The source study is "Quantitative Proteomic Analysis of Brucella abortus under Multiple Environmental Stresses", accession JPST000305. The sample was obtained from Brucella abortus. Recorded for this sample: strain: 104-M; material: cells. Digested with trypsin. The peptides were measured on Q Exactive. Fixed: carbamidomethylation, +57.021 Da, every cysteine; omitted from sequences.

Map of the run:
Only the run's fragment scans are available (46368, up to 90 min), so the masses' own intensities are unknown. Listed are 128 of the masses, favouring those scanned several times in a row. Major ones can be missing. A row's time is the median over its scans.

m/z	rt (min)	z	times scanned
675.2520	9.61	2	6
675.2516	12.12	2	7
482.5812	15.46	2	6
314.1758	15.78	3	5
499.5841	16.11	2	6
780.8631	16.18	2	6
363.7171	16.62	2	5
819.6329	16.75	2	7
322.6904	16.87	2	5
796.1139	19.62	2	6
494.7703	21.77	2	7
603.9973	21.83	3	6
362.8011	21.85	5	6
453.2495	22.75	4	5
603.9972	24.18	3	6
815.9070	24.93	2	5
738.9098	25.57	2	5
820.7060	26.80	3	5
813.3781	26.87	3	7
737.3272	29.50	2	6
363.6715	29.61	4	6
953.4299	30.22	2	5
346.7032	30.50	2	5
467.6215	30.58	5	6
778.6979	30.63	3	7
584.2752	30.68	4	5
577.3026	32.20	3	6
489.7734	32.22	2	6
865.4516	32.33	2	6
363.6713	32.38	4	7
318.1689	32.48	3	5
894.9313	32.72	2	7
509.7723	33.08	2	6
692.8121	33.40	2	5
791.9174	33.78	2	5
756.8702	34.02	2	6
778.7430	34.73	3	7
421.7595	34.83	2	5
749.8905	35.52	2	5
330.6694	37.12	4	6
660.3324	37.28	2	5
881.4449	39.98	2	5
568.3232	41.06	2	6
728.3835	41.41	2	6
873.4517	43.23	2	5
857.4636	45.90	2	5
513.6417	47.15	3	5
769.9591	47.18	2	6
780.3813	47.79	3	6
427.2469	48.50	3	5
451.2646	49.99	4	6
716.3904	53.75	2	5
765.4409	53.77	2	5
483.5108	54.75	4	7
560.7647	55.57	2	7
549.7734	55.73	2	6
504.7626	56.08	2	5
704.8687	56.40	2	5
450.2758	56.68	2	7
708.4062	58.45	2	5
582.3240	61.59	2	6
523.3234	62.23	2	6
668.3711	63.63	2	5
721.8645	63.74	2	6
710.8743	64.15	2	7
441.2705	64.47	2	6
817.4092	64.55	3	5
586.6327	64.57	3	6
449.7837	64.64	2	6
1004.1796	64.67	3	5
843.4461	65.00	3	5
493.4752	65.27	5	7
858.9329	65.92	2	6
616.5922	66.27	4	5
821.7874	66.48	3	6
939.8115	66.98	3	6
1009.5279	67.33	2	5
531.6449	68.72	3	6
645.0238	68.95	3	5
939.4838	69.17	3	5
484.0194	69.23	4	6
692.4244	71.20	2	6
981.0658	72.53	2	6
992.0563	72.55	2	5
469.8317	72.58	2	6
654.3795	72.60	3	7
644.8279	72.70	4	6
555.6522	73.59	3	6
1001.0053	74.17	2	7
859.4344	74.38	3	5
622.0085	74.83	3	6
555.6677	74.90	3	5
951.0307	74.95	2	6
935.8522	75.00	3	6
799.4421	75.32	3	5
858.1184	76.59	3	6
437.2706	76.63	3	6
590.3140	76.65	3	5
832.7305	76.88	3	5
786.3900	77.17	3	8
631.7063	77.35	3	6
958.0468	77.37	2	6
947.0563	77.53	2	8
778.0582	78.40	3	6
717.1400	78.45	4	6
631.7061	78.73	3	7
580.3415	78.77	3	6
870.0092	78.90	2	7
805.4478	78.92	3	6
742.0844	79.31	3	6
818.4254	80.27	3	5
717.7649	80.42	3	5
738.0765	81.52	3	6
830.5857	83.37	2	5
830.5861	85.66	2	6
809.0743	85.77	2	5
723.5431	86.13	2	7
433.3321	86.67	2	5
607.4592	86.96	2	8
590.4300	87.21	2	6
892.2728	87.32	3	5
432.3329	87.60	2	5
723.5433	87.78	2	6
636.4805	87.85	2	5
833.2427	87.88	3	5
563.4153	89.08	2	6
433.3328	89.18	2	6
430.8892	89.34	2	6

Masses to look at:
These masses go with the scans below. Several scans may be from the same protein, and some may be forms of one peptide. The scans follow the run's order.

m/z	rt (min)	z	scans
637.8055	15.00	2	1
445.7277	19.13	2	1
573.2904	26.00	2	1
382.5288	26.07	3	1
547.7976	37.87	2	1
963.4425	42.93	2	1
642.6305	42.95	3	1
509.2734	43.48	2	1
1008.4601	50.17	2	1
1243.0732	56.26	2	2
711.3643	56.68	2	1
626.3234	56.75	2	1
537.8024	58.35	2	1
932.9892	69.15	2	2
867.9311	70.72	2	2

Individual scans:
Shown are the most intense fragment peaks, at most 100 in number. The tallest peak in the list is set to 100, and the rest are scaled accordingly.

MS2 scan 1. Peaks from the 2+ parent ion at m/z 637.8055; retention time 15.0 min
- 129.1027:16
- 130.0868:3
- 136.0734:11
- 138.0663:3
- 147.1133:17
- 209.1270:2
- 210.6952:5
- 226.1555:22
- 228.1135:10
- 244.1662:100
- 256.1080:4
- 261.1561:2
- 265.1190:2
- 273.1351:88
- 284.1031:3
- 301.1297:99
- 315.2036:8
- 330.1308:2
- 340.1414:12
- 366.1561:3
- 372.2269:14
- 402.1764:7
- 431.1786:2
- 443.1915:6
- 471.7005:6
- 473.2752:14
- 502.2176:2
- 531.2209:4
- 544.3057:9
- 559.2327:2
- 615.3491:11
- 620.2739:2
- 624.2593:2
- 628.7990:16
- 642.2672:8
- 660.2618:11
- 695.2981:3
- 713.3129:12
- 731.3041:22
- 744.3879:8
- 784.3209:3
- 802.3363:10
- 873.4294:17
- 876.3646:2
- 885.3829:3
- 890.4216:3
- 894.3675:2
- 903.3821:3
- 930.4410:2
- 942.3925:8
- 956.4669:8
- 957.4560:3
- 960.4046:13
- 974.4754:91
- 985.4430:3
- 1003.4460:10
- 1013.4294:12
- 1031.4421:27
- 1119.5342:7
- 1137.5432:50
Proposed sequence: HYTEEAATGAPK (0.99)
Source protein: Purine nucleoside permease (BruAb1_1536, Q57BX0)
Ions assigned: 147.1133 y1, 244.1662 y2, 315.2036 y3, 372.2269 y4, 473.2752 y5, 544.3057 y6, 615.3491 y7, 744.3879 y8, 873.4294 y9, 974.4754 y10, 1137.5432 y11, 301.1297 b2, 402.1764 b3, 531.2209 b4, 660.2618 b5, 731.3041 b6, 366.1561 b6++, 802.3363 b7, 903.3821 b8, 960.4046 b9, 1031.4421 b10, 129.1027 y1-H2O, 130.0868 y1-NH3, 226.1555 y2-H2O, 956.4669 y10-H2O, 957.4560 y10-NH3, 1119.5342 y11-H2O, 784.3209 b7-H2O, 885.3829 b8-H2O, 443.1915 b8-H2O++, 942.3925 b9-H2O, 471.7005 b9-H2O++, 1013.4294 b10-H2O, 273.1351 a2, 1003.4460 a10, 628.7990 precursor-H2O++, 265.1190 int(YT), 330.1308 int(EEA), 431.1786 int(TEEA), 136.0734 Y immonium

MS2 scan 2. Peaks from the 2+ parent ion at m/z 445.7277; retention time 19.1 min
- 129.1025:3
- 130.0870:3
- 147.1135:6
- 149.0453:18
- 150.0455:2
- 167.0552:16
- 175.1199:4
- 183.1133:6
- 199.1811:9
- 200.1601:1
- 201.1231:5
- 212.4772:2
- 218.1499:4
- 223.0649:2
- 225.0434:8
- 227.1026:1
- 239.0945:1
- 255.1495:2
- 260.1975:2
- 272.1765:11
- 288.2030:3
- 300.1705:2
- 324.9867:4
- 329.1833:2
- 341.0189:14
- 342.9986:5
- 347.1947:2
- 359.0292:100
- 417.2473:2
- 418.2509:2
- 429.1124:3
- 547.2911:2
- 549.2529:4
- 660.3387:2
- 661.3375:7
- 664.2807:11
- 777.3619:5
Proposed sequence: LLDSDEAK (0.99)
Source protein: Purine nucleoside permease (BruAb1_1536, Q57BX0)
Ions assigned: 147.1135 y1, 218.1499 y2, 347.1947 y3, 549.2529 y5, 664.2807 y6, 777.3619 y7, 129.1025 y1-H2O, 130.0870 y1-NH3, 201.1231 y2-NH3, 329.1833 y3-H2O, 199.1811 a2

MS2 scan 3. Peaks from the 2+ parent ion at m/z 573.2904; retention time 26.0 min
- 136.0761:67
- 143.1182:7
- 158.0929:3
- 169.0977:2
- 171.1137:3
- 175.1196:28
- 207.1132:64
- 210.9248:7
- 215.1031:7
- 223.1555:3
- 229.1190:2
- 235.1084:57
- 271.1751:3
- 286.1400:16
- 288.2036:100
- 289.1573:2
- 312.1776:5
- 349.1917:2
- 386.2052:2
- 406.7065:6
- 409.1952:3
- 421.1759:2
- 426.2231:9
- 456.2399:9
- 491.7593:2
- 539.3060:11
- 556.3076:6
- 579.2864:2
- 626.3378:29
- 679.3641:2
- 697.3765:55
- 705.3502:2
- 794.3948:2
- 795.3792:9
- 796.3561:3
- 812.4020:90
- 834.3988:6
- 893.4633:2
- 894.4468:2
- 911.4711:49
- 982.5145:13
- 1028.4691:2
Proposed sequence: YAVDASLNHR (0.99)
Source protein: Purine nucleoside permease (BruAb1_1536, Q57BX0)
Ions assigned: 175.1196 y1, 312.1776 y2, 426.2231 y3, 539.3060 y4, 626.3378 y5, 697.3765 y6, 349.1917 y6++, 812.4020 y7, 406.7065 y7++, 911.4711 y8, 456.2399 y8++, 982.5145 y9, 491.7593 y9++, 235.1084 b2, 834.3988 b8, 158.0929 y1-NH3, 409.1952 y3-NH3, 679.3641 y6-H2O, 794.3948 y7-H2O, 795.3792 y7-NH3, 893.4633 y8-H2O, 894.4468 y8-NH3, 207.1132 a2, 143.1182 int(AV-CO), 171.1137 int(AV), 215.1031 int(VD), 286.1400 int(AVD), 386.2052 int(ASLN), 136.0761 Y immonium

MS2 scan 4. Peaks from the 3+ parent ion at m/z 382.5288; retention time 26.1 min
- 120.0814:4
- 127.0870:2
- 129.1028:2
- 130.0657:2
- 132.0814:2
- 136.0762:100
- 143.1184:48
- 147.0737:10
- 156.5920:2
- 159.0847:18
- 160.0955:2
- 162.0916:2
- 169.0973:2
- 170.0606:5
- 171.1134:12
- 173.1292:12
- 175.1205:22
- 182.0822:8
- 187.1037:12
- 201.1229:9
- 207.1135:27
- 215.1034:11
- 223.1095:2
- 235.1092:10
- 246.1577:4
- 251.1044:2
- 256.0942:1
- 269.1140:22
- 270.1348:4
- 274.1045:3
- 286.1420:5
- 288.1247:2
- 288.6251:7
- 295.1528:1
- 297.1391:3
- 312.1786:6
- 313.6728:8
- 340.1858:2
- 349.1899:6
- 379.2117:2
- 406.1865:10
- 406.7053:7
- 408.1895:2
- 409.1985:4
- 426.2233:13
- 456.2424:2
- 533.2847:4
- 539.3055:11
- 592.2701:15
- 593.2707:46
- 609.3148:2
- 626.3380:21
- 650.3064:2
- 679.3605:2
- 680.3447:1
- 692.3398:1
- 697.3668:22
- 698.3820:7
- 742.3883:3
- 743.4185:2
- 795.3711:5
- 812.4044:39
Same neutral mass as scan 3, in a different charge state and at about the same time. Recurring here: scan 3's y3, y4, y5, y6, y6++, y7, y7++ and y8++.
Proposed sequence: YAVDASLNHR (0.99)
Source protein: Purine nucleoside permease (BruAb1_1536, Q57BX0)
Ions assigned: 175.1205 y1, 312.1786 y2, 156.5920 y2++, 426.2233 y3, 539.3055 y4, 626.3380 y5, 313.6728 y5++, 697.3668 y6, 349.1899 y6++, 812.4044 y7, 406.7053 y7++, 456.2424 y8++, 235.1092 b2, 295.1528 y2-NH3, 409.1985 y3-NH3, 609.3148 y5-NH3, 679.3605 y6-H2O, 680.3447 y6-NH3, 340.1858 y6-H2O++, 795.3711 y7-NH3, 207.1135 a2, 143.1184 int(AV-CO), 171.1134 int(AV), 173.1292 int(SL-CO), 201.1229 int(SL), 215.1034 int(VD), 256.0942 int(DAS-H2O), 274.1045 int(DAS), 286.1420 int(AVD), 136.0762 Y immonium

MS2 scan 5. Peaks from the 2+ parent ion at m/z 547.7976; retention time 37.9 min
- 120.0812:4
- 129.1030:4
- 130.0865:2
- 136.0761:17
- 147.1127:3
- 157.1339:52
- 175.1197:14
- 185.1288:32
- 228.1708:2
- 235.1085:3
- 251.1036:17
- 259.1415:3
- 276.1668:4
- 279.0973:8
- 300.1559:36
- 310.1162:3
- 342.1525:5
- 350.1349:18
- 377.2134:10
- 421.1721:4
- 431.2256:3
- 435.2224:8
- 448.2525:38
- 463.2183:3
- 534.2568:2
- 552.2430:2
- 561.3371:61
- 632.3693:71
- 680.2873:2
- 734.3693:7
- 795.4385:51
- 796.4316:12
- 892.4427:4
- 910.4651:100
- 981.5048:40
Proposed sequence: LADYALATTR (0.99)
Source protein: Purine nucleoside permease (BruAb1_1536, Q57BX0)
Ions assigned: 175.1197 y1, 276.1668 y2, 377.2134 y3, 448.2525 y4, 561.3371 y5, 632.3693 y6, 795.4385 y7, 910.4651 y8, 981.5048 y9, 185.1288 b2, 300.1559 b3, 463.2183 b4, 534.2568 b5, 259.1415 y2-NH3, 431.2256 y4-NH3, 157.1339 a2, 435.2224 a4, 235.1085 int(YA), 251.1036 int(DY-CO), 279.0973 int(DY), 350.1349 int(ADY), 421.1721 int(ADYA), 136.0761 Y immonium

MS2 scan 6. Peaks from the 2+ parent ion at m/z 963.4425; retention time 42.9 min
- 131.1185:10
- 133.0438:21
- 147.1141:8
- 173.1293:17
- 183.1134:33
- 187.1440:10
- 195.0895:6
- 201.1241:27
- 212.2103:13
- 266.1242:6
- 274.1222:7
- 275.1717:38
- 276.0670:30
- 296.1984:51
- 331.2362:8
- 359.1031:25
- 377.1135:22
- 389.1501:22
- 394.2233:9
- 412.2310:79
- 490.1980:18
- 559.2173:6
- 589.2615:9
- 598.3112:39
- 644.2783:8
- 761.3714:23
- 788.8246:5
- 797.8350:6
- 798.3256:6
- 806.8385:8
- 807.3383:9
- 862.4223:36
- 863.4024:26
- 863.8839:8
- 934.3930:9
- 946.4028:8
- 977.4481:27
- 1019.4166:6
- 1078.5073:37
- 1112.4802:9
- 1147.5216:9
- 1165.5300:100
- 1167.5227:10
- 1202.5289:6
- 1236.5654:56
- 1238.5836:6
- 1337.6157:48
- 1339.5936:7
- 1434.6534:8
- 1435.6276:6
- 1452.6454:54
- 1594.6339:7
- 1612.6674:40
Proposed sequence: VTLCDTASTDTYWHGAK (0.99)
Source protein: Purine nucleoside permease (BruAb1_1536, Q57BX0)
Ions assigned: 147.1141 y1, 275.1717 y3, 412.2310 y4, 598.3112 y5, 761.3714 y6, 862.4223 y7, 977.4481 y8, 1078.5073 y9, 1165.5300 y10, 1236.5654 y11, 1337.6157 y12, 1452.6454 y13, 1612.6674 y14, 806.8385 y14++, 201.1241 b2, 589.2615 b5, 394.2233 y4-H2O, 1147.5216 y10-H2O, 1435.6276 y13-NH3, 797.8350 y14-H2O++, 798.3256 y14-NH3++, 183.1134 b2-H2O, 296.1984 b3-H2O, 173.1293 a2, 195.0895 int(HG), 266.1242 int(HGA), 274.1222 int(LC), 276.0670 int(CD), 359.1031 int(CDT-H2O), 377.1135 int(CDT), 389.1501 int(LCD), 490.1980 int(TLCD), 133.0438 C(cam) immonium, 807.3383 y14++ iso1

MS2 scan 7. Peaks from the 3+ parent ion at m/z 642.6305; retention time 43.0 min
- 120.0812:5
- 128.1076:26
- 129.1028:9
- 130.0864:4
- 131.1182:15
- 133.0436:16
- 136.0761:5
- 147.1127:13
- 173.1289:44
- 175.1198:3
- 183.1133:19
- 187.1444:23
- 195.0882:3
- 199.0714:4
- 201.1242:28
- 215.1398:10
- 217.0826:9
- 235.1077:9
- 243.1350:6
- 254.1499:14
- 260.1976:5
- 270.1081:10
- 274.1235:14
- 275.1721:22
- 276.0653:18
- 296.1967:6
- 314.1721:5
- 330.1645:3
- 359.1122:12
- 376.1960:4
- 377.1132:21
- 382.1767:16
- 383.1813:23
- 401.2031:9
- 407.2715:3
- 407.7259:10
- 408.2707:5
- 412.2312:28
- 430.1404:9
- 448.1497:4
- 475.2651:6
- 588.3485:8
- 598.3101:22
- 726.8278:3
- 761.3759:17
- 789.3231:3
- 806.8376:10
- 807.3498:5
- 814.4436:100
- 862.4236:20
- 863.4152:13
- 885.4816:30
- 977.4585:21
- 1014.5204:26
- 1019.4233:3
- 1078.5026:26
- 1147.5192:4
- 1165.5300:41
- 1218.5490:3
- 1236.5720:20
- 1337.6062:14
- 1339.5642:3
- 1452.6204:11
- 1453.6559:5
Same neutral mass as scan 6, at another charge and at about the same time. Shared peaks include that scan's y7, y8, y9, y10, y11, y12, y13 and y14++.
Proposed sequence: VTLCDTASTDTYWHGAK (0.99)
Source protein: Purine nucleoside permease (BruAb1_1536, Q57BX0)
Ions assigned: 147.1127 y1, 275.1721 y3, 412.2312 y4, 598.3101 y5, 761.3759 y6, 862.4236 y7, 977.4585 y8, 1078.5026 y9, 1165.5300 y10, 1236.5720 y11, 1337.6062 y12, 1452.6204 y13, 726.8278 y13++, 806.8376 y14++, 201.1242 b2, 129.1028 y1-H2O, 130.0864 y1-NH3, 1147.5192 y10-H2O, 1218.5490 y11-H2O, 183.1133 b2-H2O, 296.1967 b3-H2O, 173.1289 a2, 187.1444 int(TL-CO), 195.0882 int(HG), 199.0714 int(DT-H2O), 215.1398 int(TL), 217.0826 int(DT), 274.1235 int(LC), 276.0653 int(CD), 377.1132 int(CDT), 448.1497 int(CDTA), 133.0436 C(cam) immonium, 136.0761 Y immonium
Further peaks fit a co-eluting peptide: ASLEAPELVSNR [z=2] - 175.1198 y1, 376.1960 y3, 401.2031 b4, 475.2651 y4, 588.3485 y5, 814.4436 y7, 885.4816 y8, 1014.5204 y9

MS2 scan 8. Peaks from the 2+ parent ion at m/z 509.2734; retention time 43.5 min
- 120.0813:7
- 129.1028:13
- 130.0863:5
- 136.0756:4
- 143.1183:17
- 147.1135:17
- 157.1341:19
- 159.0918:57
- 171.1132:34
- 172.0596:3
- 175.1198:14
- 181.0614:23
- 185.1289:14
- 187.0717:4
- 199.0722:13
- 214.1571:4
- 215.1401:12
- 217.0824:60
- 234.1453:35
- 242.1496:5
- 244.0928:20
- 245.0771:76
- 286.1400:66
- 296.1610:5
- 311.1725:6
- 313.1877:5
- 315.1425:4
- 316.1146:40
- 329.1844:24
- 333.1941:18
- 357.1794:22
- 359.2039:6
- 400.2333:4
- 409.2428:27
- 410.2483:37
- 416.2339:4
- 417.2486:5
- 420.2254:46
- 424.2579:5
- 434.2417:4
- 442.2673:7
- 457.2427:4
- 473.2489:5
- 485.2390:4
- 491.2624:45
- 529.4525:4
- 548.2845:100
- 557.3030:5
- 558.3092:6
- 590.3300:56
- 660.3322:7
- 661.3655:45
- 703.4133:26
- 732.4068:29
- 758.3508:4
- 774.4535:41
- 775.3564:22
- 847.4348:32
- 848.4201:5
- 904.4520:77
Proposed sequence: LGDAIGAWSK (0.99)
Source protein: Purine nucleoside permease (BruAb1_1536, Q57BX0)
Ions assigned: 147.1135 y1, 234.1453 y2, 420.2254 y3, 491.2624 y4, 548.2845 y5, 661.3655 y6, 732.4068 y7, 847.4348 y8, 904.4520 y9, 171.1132 b2, 286.1400 b3, 357.1794 b4, 129.1028 y1-H2O, 130.0863 y1-NH3, 473.2489 y4-H2O, 143.1183 a2, 329.1844 a4, 157.1341 int(AI-CO), 185.1289 int(AI), 187.0717 int(DA), 242.1496 int(AIG), 244.0928 int(GDA), 313.1877 int(AIGA), 159.0918 W immonium

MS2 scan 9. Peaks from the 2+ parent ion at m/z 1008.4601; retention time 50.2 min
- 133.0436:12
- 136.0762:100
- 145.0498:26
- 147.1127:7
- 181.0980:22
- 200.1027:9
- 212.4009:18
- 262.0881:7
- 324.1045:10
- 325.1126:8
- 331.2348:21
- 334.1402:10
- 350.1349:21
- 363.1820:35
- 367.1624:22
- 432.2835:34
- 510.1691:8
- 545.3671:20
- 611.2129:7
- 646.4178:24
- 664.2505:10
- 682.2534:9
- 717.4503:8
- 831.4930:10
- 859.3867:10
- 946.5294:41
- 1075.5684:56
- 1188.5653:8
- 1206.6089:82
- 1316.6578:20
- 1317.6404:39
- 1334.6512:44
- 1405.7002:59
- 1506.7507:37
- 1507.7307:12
Proposed sequence: ADYCTAQMEDNATLTALK (0.99)
Source protein: Purine nucleoside permease (BruAb1_1536, Q57BX0)
Ions assigned: 147.1127 y1, 331.2348 y3, 432.2835 y4, 545.3671 y5, 646.4178 y6, 717.4503 y7, 831.4930 y8, 946.5294 y9, 1075.5684 y10, 1206.6089 y11, 1334.6512 y12, 1405.7002 y13, 1506.7507 y14, 350.1349 b3, 510.1691 b4, 611.2129 b5, 682.2534 b6, 1316.6578 y12-H2O, 1317.6404 y12-NH3, 664.2505 b6-H2O, 200.1027 int(AQ), 262.0881 int(CT), 324.1045 int(YC), 133.0436 C(cam) immonium, 136.0762 Y immonium

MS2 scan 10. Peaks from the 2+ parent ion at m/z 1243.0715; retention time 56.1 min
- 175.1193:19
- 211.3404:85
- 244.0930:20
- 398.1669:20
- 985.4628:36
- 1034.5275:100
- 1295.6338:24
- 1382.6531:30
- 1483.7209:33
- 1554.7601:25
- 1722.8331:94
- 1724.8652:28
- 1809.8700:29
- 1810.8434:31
Proposed sequence: DQTAMESPAATSGGFPLATENAYR (0.90)
Source protein: Purine nucleoside permease (BruAb1_1536, Q57BX0)
Ions assigned: 175.1193 y1, 1034.5275 y9, 1295.6338 y12, 1382.6531 y13, 1483.7209 y14, 1554.7601 y15, 1722.8331 y17, 1809.8700 y18, 244.0930 b2, 398.1669 b4-H2O

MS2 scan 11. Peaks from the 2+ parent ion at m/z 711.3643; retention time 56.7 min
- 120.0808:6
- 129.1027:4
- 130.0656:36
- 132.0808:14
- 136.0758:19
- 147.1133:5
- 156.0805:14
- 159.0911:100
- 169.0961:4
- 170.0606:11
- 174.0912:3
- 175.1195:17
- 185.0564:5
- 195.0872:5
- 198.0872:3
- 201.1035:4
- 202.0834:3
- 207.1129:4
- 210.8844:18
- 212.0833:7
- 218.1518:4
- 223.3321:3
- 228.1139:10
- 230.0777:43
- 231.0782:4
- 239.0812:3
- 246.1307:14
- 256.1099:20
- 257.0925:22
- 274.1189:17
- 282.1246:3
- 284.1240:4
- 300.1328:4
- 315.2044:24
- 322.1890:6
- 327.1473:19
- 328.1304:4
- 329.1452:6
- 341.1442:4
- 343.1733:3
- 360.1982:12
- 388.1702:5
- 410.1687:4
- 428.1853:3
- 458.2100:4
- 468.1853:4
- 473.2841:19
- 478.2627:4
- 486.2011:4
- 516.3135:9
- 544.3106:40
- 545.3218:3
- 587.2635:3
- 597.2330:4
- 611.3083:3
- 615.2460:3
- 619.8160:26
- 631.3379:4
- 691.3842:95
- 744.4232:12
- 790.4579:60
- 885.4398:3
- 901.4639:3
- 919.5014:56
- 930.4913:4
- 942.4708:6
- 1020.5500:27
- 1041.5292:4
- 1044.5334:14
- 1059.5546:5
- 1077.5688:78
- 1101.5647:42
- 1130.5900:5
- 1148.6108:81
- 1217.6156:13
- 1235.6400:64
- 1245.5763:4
Proposed sequence: WSAGTEVFALNAR (0.99)
Source protein: Purine nucleoside permease (BruAb1_1536, Q57BX0)
Ions assigned: 175.1195 y1, 360.1982 y3, 473.2841 y4, 691.3842 y6, 790.4579 y7, 919.5014 y8, 1020.5500 y9, 1077.5688 y10, 1148.6108 y11, 1235.6400 y12, 274.1189 b2, 343.1733 y3-NH3, 1059.5546 y10-H2O, 1130.5900 y11-H2O, 256.1099 b2-H2O, 327.1473 b3-H2O, 120.0808 F immonium, 159.0911 W immonium
Further peaks fit a co-eluting peptide: LAHGNWIDVLER [z=2] - 322.1890 b3, 516.3135 y4, 631.3379 y5, 744.4232 y6, 1101.5647 y9

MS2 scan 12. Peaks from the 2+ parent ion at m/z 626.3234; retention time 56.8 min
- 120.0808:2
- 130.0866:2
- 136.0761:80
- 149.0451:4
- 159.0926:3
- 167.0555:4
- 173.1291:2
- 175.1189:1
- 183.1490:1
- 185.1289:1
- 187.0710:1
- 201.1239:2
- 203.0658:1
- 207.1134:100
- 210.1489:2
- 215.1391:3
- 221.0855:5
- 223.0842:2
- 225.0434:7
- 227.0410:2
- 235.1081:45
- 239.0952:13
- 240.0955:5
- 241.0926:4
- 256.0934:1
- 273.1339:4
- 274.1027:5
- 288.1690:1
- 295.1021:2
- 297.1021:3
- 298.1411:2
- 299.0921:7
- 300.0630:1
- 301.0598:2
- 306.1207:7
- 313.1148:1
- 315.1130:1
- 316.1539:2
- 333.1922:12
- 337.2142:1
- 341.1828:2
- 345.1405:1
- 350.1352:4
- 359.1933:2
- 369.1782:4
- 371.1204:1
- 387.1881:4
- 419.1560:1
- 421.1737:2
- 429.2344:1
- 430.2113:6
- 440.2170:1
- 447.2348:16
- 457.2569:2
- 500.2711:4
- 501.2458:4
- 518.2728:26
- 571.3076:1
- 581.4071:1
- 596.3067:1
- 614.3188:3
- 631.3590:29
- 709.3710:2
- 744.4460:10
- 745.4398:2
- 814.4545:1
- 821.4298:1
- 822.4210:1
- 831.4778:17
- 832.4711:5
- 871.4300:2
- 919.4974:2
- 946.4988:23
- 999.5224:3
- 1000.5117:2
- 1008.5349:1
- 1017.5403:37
Proposed sequence: AYADSIIANWK (0.99)
Source protein: Purine nucleoside permease (BruAb1_1536, Q57BX0)
Ions assigned: 333.1922 y2, 447.2348 y3, 518.2728 y4, 631.3590 y5, 744.4460 y6, 831.4778 y7, 946.4988 y8, 1017.5403 y9, 235.1081 b2, 421.1737 b4, 130.0866 y1-NH3, 430.2113 y3-NH3, 501.2458 y4-NH3, 814.4545 y7-NH3, 999.5224 y9-H2O, 1000.5117 y9-NH3, 500.2711 y9-H2O++, 207.1134 a2, 173.1291 int(SI-CO), 185.1289 int(IA), 187.0710 int(AD), 201.1239 int(SI), 203.0658 int(DS), 256.0934 int(ADS-H2O), 274.1027 int(ADS), 298.1411 int(DSI-H2O), 316.1539 int(DSI), 350.1352 int(YAD), 387.1881 int(ADSI), 429.2344 int(DSII), 136.0761 Y immonium, 159.0926 W immonium

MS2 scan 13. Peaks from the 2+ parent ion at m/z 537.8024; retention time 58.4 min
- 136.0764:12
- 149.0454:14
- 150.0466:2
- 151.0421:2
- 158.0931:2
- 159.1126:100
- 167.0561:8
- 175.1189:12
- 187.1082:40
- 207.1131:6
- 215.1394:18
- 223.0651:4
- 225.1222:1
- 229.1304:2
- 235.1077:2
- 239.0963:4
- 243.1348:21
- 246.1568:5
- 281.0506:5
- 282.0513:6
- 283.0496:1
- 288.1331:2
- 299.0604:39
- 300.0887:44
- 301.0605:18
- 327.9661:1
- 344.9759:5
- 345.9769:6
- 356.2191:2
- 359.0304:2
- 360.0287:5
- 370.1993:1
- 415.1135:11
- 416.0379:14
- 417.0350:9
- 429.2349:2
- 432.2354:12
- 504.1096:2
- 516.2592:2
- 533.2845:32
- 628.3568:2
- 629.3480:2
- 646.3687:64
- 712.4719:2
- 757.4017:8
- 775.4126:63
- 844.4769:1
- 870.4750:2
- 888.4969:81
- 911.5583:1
Proposed sequence: unassigned

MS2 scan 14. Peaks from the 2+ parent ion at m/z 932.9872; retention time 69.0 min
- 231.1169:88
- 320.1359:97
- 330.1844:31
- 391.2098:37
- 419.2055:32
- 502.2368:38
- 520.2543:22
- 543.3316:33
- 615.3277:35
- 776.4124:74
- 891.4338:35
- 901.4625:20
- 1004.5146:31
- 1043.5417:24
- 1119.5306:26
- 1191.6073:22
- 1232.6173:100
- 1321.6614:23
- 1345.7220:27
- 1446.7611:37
Proposed sequence: VMVITMFGDEAKPWLK (0.90)
Source protein: Purine nucleoside permease (BruAb1_1536, Q57BX0)
Ions assigned: 543.3316 y4, 1043.5417 y9, 1321.6614 y11, 231.1169 b2, 330.1844 b3

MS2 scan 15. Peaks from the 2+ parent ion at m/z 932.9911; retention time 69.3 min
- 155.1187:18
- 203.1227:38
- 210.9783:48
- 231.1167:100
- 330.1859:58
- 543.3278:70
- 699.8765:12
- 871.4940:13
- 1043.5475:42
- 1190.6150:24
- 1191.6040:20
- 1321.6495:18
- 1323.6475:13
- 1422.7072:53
The same precursor as scan 14 and at about the same time. Shared peaks include that scan's b2, b3, y4, y9 and y11.
Proposed sequence: VMVITMFGDEAKPWLK (0.99)
Source protein: Purine nucleoside permease (BruAb1_1536, Q57BX0)
Ions assigned: 543.3278 y4, 871.4940 y7, 1043.5475 y9, 1190.6150 y10, 1321.6495 y11, 1422.7072 y12, 231.1167 b2, 330.1859 b3, 203.1227 a2

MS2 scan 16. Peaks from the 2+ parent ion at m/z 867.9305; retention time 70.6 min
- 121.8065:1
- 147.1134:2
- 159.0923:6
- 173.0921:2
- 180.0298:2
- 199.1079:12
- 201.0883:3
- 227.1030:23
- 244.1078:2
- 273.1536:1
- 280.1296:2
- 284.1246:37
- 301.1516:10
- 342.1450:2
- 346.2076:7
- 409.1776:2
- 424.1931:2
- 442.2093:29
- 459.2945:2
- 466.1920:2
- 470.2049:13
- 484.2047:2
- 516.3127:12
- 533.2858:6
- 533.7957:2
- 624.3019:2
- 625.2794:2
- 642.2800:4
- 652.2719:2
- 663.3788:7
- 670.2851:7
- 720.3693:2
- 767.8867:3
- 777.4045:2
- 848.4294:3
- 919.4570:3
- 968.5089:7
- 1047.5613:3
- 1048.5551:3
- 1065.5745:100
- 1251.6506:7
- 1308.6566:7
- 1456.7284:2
Proposed sequence: EAPEGWPTGFFGLGAAK (0.99)
Source protein: Purine nucleoside permease (BruAb1_1536, Q57BX0)
Ions assigned: 147.1134 y1, 346.2076 y4, 459.2945 y5, 516.3127 y6, 663.3788 y7, 968.5089 y10, 1065.5745 y11, 533.2858 y11++, 1251.6506 y12, 1308.6566 y13, 767.8867 y15++, 201.0883 b2, 484.2047 b5, 670.2851 b6, 1047.5613 y11-H2O, 1048.5551 y11-NH3, 280.1296 b3-H2O, 409.1776 b4-H2O, 466.1920 b5-H2O, 652.2719 b6-H2O, 173.0921 a2, 199.1079 int(PT), 227.1030 int(PE), 244.1078 int(GW), 284.1246 int(PEG), 442.2093 int(GWPT), 470.2049 int(PEGW), 159.0923 W immonium

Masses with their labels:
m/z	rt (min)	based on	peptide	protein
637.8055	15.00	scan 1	HYTEEAATGAPK	Purine nucleoside permease (Q57BX0)
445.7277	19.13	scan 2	LLDSDEAK	Purine nucleoside permease (Q57BX0)
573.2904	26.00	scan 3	YAVDASLNHR	Purine nucleoside permease (Q57BX0)
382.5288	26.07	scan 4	YAVDASLNHR	Purine nucleoside permease (Q57BX0)
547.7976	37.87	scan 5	LADYALATTR	Purine nucleoside permease (Q57BX0)
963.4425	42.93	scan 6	VTLCDTASTDTYWHGAK	Purine nucleoside permease (Q57BX0)
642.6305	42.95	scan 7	VTLCDTASTDTYWHGAK	Purine nucleoside permease (Q57BX0)
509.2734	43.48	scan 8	LGDAIGAWSK	Purine nucleoside permease (Q57BX0)
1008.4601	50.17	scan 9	ADYCTAQMEDNATLTALK	Purine nucleoside permease (Q57BX0)
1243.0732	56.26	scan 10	DQTAMESPAATSGGFPLATENAYR	Purine nucleoside permease (Q57BX0)
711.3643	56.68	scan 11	WSAGTEVFALNAR	Purine nucleoside permease (Q57BX0)
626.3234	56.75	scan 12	AYADSIIANWK	Purine nucleoside permease (Q57BX0)
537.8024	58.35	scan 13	no label	-
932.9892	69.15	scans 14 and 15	VMVITMFGDEAKPWLK	Purine nucleoside permease (Q57BX0)
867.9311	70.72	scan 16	EAPEGWPTGFFGLGAAK	Purine nucleoside permease (Q57BX0)

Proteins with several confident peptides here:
- Scans 1, 2, 3, 4, 5, 6, 7, 8, 9, 10, 11, 12, 14, 15 and 16: 12 peptides of Purine nucleoside permease (BruAb1_1536, Q57BX0). These scans cover residues 35-50, 132-141, 146-162, 169-191, 195-202, 207-245, 252-269, 297-320 and 324-334 of its 345 residues.